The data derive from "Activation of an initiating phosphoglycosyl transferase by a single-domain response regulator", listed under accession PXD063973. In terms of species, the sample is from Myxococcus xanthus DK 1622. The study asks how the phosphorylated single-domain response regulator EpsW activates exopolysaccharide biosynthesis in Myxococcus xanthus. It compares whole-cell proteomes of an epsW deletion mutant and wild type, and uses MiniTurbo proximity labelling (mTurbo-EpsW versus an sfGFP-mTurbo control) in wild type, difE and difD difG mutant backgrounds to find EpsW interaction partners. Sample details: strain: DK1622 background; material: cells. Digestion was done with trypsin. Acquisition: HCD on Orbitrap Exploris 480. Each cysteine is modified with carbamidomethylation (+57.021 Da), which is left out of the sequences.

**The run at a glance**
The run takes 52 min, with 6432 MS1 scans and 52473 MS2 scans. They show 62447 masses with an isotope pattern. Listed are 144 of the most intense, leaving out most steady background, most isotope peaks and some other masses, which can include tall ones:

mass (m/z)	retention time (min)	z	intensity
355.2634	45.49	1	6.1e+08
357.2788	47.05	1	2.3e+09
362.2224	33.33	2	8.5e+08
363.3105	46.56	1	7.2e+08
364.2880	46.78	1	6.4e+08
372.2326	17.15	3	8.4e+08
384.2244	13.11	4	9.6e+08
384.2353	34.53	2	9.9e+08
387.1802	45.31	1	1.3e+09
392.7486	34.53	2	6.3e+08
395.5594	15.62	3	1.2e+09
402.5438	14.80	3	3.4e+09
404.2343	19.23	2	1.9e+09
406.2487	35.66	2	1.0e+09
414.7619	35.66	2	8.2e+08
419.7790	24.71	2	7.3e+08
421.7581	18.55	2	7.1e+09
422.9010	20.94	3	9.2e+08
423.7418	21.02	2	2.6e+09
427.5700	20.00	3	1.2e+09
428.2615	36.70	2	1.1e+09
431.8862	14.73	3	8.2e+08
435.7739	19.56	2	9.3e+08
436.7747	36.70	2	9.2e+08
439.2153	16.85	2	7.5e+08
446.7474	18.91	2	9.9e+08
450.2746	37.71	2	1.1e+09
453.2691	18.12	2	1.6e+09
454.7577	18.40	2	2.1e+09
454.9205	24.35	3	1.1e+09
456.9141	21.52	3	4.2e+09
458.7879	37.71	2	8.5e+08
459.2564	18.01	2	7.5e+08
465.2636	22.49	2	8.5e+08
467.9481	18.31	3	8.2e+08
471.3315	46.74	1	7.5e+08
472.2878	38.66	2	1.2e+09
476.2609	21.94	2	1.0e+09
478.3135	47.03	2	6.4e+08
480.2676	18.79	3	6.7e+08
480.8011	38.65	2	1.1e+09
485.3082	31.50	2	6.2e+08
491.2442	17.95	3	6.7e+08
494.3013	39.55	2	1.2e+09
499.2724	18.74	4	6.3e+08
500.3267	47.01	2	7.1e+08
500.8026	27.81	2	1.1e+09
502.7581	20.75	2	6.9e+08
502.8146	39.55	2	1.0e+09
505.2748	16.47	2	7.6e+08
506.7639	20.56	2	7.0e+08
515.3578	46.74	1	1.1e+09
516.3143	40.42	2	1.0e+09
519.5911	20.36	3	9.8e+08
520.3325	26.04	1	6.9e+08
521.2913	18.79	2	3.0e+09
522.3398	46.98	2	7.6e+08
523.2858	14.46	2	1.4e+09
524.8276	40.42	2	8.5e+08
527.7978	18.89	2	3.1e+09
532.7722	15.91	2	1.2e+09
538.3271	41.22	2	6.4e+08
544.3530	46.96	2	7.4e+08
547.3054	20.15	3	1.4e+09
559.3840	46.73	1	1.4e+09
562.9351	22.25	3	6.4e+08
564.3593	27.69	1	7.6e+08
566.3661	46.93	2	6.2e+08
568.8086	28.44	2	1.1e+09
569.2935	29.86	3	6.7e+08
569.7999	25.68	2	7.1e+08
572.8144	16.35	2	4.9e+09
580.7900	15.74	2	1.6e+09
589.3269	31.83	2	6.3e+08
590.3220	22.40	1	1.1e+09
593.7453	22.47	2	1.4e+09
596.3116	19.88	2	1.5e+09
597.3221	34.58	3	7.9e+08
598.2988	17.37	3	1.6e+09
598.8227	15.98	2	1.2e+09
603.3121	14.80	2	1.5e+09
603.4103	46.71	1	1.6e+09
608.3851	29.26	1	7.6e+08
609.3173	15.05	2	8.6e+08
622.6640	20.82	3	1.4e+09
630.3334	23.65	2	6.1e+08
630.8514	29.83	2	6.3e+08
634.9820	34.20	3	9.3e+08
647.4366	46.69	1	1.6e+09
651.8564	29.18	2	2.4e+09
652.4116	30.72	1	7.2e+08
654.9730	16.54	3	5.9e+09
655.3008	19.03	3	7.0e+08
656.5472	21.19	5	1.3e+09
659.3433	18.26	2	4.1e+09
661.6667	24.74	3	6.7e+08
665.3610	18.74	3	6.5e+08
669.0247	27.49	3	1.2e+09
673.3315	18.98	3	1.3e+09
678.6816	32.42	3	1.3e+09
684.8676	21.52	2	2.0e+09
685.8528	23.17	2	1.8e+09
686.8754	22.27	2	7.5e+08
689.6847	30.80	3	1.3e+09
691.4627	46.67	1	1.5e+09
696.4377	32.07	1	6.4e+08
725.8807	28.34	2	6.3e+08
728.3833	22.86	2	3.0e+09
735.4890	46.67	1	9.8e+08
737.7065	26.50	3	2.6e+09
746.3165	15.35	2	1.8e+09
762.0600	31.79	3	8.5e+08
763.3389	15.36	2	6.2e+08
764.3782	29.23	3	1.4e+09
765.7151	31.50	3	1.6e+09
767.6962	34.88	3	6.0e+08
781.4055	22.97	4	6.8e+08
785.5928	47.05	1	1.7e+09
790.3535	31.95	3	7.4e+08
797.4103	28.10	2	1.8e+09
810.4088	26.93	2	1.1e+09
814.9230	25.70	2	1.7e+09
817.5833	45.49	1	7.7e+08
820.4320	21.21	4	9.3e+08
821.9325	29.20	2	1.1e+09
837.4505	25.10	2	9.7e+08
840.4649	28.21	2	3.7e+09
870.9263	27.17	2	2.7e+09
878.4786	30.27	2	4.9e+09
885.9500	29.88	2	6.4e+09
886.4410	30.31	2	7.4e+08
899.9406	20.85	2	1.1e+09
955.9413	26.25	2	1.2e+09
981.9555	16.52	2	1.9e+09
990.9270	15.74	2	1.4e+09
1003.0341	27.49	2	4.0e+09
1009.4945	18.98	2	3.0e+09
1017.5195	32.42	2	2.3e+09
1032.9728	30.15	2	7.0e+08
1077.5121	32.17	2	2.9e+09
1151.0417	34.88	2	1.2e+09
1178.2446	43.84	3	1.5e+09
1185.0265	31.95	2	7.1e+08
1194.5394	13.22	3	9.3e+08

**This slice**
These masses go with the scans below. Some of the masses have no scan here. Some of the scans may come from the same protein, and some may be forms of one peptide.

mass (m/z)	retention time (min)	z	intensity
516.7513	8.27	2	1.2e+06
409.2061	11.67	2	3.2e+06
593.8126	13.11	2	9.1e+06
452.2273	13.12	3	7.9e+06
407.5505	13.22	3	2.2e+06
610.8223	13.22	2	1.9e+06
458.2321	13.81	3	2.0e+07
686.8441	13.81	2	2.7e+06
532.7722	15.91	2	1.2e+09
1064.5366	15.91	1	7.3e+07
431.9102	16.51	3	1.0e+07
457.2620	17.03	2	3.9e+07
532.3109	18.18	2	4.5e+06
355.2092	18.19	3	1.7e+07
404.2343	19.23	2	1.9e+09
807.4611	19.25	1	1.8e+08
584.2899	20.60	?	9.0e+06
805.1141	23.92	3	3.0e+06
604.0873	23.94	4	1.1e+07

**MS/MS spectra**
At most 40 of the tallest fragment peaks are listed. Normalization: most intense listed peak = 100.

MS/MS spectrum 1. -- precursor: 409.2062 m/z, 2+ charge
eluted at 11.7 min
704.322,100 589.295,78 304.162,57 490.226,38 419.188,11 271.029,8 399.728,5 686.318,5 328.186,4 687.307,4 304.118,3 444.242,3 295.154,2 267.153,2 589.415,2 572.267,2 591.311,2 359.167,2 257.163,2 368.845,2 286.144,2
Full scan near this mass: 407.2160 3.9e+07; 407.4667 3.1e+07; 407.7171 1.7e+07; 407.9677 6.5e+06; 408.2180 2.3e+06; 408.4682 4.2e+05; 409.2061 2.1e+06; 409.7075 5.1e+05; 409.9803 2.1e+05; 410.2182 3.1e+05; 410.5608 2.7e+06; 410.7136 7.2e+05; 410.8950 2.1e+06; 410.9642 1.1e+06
Matched peaks: 304.162 (y2); 419.188 (y3); 490.226 (y4); 589.295 (y5); 295.154 (y5^2); 704.322 (y6); 328.186 (b3); 572.267 (y5-17); 286.144 (y5-18^2); 686.318 (y6-18)
Peptide call: IDVADER (confident, 99%)

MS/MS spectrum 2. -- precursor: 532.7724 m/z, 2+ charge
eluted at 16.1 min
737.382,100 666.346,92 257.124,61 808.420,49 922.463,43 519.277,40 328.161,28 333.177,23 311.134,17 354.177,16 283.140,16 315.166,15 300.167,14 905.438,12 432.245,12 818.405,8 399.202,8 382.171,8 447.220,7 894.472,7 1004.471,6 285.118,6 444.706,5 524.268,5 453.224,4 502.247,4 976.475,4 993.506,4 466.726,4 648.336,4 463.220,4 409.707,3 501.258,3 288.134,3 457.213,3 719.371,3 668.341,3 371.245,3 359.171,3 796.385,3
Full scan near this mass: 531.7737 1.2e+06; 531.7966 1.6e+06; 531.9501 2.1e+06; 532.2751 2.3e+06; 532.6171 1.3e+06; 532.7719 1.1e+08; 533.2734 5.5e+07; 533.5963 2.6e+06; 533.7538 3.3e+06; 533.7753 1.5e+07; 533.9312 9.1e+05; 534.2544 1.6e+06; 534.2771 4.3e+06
Matched peaks: 333.177 (y3); 432.245 (y4); 519.277 (y5); 666.346 (y6); 737.382 (y7); 808.420 (y8); 922.463 (y9); 993.506 (y10); 257.124 (b3); 328.161 (b4); 399.202 (b5); 315.166 (y3-18); 502.247 (y5-17); 648.336 (y6-18); 719.371 (y7-18); 905.438 (y9-17); 453.224 (y9-17^2); 976.475 (y10-17); 311.134 (b4-17); 382.171 (b5-17); 300.167 (a4); 463.220 (internal-FSVE)
Peptide call: AANAAFSVEGK (confident, 99%)

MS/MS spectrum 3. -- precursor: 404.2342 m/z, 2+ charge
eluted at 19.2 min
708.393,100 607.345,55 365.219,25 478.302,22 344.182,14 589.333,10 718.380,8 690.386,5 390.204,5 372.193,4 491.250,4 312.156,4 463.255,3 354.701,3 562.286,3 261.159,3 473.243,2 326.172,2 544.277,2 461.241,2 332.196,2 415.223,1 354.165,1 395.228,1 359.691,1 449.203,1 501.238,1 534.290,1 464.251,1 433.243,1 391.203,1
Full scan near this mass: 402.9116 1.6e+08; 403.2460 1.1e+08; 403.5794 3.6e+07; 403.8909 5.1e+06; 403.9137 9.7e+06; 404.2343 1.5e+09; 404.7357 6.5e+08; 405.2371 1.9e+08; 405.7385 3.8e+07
Matched peaks: 365.219 (y3); 478.302 (y4); 607.345 (y5); 708.393 (y6); 354.701 (y6^2); 589.333 (y5-18); 690.386 (y6-18); 312.156 (b3-18); 395.228 (parent-18^2); 261.159 (internal-LF); 326.172 (internal-TEL-18); 332.196 (internal-LFA); 344.182 (internal-TEL); 372.193 (internal-ELF-18); 390.204 (internal-ELF); 461.241 (internal-ELFA); 491.250 (internal-TELF)
Peptide call: VTELFAK (confident, 99%)

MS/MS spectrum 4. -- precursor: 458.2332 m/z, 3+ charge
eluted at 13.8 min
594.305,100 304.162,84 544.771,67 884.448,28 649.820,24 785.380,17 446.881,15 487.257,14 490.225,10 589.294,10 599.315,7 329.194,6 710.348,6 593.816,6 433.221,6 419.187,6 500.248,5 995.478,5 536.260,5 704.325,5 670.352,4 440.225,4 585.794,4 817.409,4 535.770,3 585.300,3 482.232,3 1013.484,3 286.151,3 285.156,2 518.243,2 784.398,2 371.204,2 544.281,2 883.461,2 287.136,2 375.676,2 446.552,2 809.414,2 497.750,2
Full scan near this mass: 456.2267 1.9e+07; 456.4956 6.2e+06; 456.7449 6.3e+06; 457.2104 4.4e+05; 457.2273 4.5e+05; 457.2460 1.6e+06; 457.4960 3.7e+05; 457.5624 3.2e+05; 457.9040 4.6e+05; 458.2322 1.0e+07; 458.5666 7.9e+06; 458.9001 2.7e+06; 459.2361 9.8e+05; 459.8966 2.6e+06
Relative to scan 1, the neutral mass is about 555.28 Da heavier. Recurring here: scan 1's y2, y3, y4, y5 and y6. Shifted by that mass: that scan's b3 to 883.461 (b8 here).
Matched peaks: 304.162 (y2); 419.187 (y3); 490.225 (y4); 589.294 (y5); 704.325 (y6); 817.409 (y7); 487.257 (y8^2); 544.771 (y9^2); 594.305 (y10^2); 285.156 (b3); 784.398 (b7); 883.461 (b8); 286.151 (y2-18); 287.136 (y2-17); 535.770 (y9-18^2); 536.260 (y9-17^2); 585.300 (y10-18^2); 585.794 (y10-17^2); 649.820 (y11-17^2); 371.204 (internal-VN[Deamidated]R); 500.248 (internal-N[Deamidated]RID)
Peptide call: GQVN[Deamidated]RIDVADER (confident, 99%)

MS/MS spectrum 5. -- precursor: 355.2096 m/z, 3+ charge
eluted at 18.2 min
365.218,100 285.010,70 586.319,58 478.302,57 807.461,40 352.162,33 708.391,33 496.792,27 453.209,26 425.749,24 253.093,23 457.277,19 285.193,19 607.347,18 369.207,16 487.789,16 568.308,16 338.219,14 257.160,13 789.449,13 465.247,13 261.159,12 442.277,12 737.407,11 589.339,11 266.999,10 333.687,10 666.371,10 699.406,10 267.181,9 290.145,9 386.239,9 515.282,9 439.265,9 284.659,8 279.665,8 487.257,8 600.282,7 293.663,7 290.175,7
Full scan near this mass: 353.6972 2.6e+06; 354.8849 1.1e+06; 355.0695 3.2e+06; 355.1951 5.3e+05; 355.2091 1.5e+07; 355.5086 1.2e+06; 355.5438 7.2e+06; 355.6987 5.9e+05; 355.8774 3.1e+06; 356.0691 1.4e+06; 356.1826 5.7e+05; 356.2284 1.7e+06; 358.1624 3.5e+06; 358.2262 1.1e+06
Compared with scan 3, this peptide measures about 256.15 Da heavier. Recurring here: that scan's y3, y4, y5 and y6.
Matched peaks: 365.218 (y3); 478.302 (y4); 607.347 (y5); 708.391 (y6); 807.461 (y7); 496.792 (y9^2); 257.160 (b3); 457.277 (b5); 586.319 (b6); 293.663 (b6^2); 699.406 (b7); 589.339 (y5-18); 789.449 (y7-18); 487.789 (y9-18^2); 338.219 (b4-18); 439.265 (b5-18); 568.308 (b6-18); 284.659 (b6-18^2); 261.159 (internal-LF); 285.193 (internal-GKV); 386.239 (internal-GKVT)
Peptide call: AGKVTELFAK (confident, 99%)

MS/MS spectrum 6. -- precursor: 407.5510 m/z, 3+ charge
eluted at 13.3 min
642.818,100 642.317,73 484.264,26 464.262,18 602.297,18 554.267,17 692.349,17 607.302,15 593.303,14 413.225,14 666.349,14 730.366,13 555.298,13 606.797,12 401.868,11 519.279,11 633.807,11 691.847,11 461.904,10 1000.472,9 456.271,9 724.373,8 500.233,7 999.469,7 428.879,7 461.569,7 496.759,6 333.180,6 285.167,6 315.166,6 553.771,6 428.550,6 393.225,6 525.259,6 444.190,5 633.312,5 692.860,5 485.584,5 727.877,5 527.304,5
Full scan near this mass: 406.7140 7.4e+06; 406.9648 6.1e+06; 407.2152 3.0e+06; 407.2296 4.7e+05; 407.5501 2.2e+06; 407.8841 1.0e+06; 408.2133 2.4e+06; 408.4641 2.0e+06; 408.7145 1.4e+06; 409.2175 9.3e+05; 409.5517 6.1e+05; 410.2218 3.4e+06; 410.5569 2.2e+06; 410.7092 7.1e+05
Compared with scan 2, this peptide measures about 156.10 Da heavier. The peaks in common include scan 2's y3, y5 and y6. Shifted by that mass: that scan's b3 to 413.225 (b4 here), b4 to 484.264 (b5 here), b5 to 555.298 (b6 here).
Matched peaks: 333.180 (y3); 519.279 (y5); 666.349 (y6); 413.225 (b4); 484.264 (b5); 555.298 (b6); 315.166 (y3-18); 1000.472 (b10-17); 456.271 (a5); 527.304 (a6); 401.868 (parent-17^3)
Peptide call: RAANAAFSVEGK (fairly confident, 90%)

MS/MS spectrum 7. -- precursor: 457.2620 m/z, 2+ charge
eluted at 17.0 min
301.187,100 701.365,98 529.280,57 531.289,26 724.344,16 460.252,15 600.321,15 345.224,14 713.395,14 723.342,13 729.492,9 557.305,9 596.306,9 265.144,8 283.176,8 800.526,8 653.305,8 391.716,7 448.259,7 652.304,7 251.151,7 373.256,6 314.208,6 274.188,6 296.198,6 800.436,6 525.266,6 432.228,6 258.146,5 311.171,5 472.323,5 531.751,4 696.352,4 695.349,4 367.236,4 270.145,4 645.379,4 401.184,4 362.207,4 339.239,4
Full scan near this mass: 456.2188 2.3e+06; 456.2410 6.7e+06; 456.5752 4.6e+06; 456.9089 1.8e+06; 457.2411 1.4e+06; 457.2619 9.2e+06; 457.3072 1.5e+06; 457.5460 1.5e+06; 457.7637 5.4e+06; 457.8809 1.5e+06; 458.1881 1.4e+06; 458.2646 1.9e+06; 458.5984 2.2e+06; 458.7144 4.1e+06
Matched peaks: 301.187 (y3); 432.228 (y4); 529.280 (y5); 265.144 (y5^2); 600.321 (y6); 701.365 (y7); 800.436 (y8); 314.208 (b3); 283.176 (y3-18); 391.716 (y8-18^2); 296.198 (b3-18); 367.236 (b4-18); 448.259 (parent-18^2); 270.145 (internal-TAP); 401.184 (internal-TAPM)
Peptide call: LVTAPMPGK (confident, 99%)

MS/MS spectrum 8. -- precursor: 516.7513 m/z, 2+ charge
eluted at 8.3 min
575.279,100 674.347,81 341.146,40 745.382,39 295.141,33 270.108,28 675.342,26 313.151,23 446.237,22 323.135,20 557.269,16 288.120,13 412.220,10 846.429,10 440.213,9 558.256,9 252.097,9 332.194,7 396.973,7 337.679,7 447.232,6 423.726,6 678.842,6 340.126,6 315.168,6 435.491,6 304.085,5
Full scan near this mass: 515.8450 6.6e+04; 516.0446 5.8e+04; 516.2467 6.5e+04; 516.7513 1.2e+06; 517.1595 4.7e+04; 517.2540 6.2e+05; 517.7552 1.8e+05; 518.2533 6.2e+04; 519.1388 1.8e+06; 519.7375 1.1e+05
Matched peaks: 332.194 (y3); 446.237 (y4); 575.279 (y5); 674.347 (y6); 337.679 (y6^2); 745.382 (y7); 846.429 (y8); 288.120 (b3); 315.168 (y3-17); 557.269 (y5-18); 558.256 (y5-17); 270.108 (b3-18); 341.146 (b4-18); 440.213 (b5-18)
Peptide call: EGTAVENNAK (confident, 99%)

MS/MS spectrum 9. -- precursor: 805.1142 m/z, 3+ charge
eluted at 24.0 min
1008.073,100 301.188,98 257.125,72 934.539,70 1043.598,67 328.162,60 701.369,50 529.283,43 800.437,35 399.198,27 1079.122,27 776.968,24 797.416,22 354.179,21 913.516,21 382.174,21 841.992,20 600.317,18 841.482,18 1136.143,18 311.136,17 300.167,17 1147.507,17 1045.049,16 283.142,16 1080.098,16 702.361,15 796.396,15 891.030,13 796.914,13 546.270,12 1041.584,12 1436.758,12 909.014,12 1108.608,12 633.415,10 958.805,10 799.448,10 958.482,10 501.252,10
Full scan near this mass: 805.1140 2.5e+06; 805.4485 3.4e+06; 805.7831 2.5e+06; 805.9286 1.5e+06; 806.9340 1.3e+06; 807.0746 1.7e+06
Relative to scan 2, this peptide measures about 1348.79 Da heavier. The peaks in common include that scan's b3, b4 and b5.
Matched peaks: 776.968 (y15^2); 841.482 (y16^2); 891.030 (y17^2); 934.539 (y18^2); 1008.073 (y19^2); 1043.598 (y20^2); 1079.122 (y21^2); 1136.143 (y22^2); 257.125 (b3); 328.162 (b4); 399.198 (b5); 546.270 (b6); 311.136 (b4-17); 382.174 (b5-17); 300.167 (a4); 799.448 (parent-17^3)
Peptide call: AANAAFSVEGKQLVTAPMPGKVVK (fairly confident, 90%)

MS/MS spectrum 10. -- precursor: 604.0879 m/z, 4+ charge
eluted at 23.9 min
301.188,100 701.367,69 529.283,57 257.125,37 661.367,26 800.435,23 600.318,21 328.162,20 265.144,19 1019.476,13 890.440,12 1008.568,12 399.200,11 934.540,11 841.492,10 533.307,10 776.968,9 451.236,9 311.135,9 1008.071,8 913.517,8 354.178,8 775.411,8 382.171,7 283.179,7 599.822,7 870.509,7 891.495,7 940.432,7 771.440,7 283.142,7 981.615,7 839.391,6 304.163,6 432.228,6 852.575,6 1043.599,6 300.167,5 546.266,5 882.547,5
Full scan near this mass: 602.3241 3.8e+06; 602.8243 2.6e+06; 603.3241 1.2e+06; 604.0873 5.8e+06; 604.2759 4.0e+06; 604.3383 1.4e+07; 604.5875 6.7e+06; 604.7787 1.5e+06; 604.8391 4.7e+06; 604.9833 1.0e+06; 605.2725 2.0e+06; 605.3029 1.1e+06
Same neutral mass as scan 9, in a different charge state and at about the same time. Shared peaks include scan 9's b4, b5, b6, y15^2, y16^2, y18^2, y19^2 and y20^2.
Matched peaks: 776.968 (y15^2); 841.492 (y16^2); 934.540 (y18^2); 1008.071 (y19^2); 1043.599 (y20^2); 257.125 (b3); 328.162 (b4); 399.200 (b5); 546.266 (b6); 311.135 (b4-17); 382.171 (b5-17); 300.167 (a4); 283.179 (internal-PGK); 1008.568 (y19^2 iso1)
Peptide call: AANAAFSVEGKQLVTAPMPGKVVK (fairly confident, 90%)

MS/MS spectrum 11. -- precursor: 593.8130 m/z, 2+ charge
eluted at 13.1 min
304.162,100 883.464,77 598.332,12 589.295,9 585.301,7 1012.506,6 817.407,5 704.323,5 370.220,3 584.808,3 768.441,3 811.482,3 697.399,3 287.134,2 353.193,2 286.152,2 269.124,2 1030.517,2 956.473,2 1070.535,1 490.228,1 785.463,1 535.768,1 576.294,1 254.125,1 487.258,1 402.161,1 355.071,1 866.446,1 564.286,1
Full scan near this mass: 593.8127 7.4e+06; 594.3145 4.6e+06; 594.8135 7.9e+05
Relative to scan 1, the neutral mass is about 369.21 Da heavier. Shared peaks include scan 1's y2, y4, y5 and y6. Moved by the same mass: that scan's b3 to 697.399 (b6 here).
Matched peaks: 304.162 (y2); 490.228 (y4); 589.295 (y5); 704.323 (y6); 817.407 (y7); 487.258 (y8^2); 370.220 (b3); 598.332 (b5); 697.399 (b6); 768.441 (b7); 883.464 (b8); 1012.506 (b9); 286.152 (y2-18); 287.134 (y2-17); 402.161 (y3-17); 956.473 (y8-17); 535.768 (y9-17^2); 353.193 (b3-17); 866.446 (b8-17); 584.808 (parent-18^2); 585.301 (parent-17^2)
Peptide call: VNRIDVADER (confident, 99%)

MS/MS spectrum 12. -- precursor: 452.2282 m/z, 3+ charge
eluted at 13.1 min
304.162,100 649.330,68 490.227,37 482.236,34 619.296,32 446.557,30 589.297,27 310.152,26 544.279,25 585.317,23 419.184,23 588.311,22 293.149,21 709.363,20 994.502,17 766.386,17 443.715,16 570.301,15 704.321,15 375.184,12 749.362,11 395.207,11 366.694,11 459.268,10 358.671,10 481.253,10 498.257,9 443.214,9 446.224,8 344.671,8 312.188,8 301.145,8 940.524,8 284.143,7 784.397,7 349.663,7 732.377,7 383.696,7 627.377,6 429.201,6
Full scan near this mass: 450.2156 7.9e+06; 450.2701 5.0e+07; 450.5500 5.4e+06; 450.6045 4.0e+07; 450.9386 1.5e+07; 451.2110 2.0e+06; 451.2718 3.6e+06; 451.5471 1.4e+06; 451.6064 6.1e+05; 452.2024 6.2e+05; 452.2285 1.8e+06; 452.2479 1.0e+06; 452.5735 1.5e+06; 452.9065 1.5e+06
Compared with scan 4, this peptide measures about 18.02 Da lighter. The peaks in common include scan 4's y2, y4, y5 and y6. Moved by the same mass: scan 4's b7 to 766.386.
Matched peaks: 304.162 (y2); 490.227 (y4); 589.297 (y5); 704.321 (y6); 544.279 (y9^2); 649.330 (y11^2); 766.386 (b7); 383.696 (b7^2); 749.362 (b7-17); 375.184 (b7-17^2); 446.224 (parent-18^3); 446.557 (parent-17^3); 481.253 (internal-Q[Ammonia-loss]VNR)
Peptide call: GQ[Ammonia-loss]VNRIDVADER (leaning, 70%)

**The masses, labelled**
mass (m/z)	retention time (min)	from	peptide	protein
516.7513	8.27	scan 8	EGTAVENNAK	Biotin/lipoic acid binding domain protein (Q1DDA3)
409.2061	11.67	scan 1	IDVADER	Biotin/lipoic acid binding domain protein (Q1DDA3)
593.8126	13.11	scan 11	VNRIDVADER	Biotin/lipoic acid binding domain protein (Q1DDA3)
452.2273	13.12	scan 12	GQ[Ammonia-loss]VNRIDVADER (uncertain)	Biotin/lipoic acid binding domain protein (Q1DDA3), if the peptide is right
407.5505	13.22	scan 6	RAANAAFSVEGK	Biotin/lipoic acid binding domain protein (Q1DDA3)
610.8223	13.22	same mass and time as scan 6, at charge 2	RAANAAFSVEGK	Biotin/lipoic acid binding domain protein (Q1DDA3)
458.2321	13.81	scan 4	GQVN[Deamidated]RIDVADER	Biotin/lipoic acid binding domain protein (Q1DDA3)
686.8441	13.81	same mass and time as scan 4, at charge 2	GQVN[Deamidated]RIDVADER	Biotin/lipoic acid binding domain protein (Q1DDA3)
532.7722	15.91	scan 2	AANAAFSVEGK	Biotin/lipoic acid binding domain protein (Q1DDA3)
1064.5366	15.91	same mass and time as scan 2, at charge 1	AANAAFSVEGK	Biotin/lipoic acid binding domain protein (Q1DDA3)
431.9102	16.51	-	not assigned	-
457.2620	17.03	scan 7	LVTAPMPGK	Biotin/lipoic acid binding domain protein (Q1DDA3)
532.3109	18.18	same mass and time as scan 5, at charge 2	AGKVTELFAK	Biotin/lipoic acid binding domain protein (Q1DDA3)
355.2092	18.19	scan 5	AGKVTELFAK	Biotin/lipoic acid binding domain protein (Q1DDA3)
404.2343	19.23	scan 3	VTELFAK	Biotin/lipoic acid binding domain protein (Q1DDA3)
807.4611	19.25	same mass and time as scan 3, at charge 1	VTELFAK	Biotin/lipoic acid binding domain protein (Q1DDA3)
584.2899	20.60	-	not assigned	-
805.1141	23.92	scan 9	AANAAFSVEGKQLVTAPMPGKVVK	Biotin/lipoic acid binding domain protein (Q1DDA3)
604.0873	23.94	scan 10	AANAAFSVEGKQLVTAPMPGKVVK	Biotin/lipoic acid binding domain protein (Q1DDA3)

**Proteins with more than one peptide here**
- Scans 1, 2, 3, 4, 5, 6, 7, 8, 9, 10 and 11: 10 peptides of Biotin/lipoic acid binding domain protein (MXAN_1110, Q1DDA3). These scans cover residues 73-84, 89-113 and 145-164 of its 169 residues. Scan 12 may belong here too.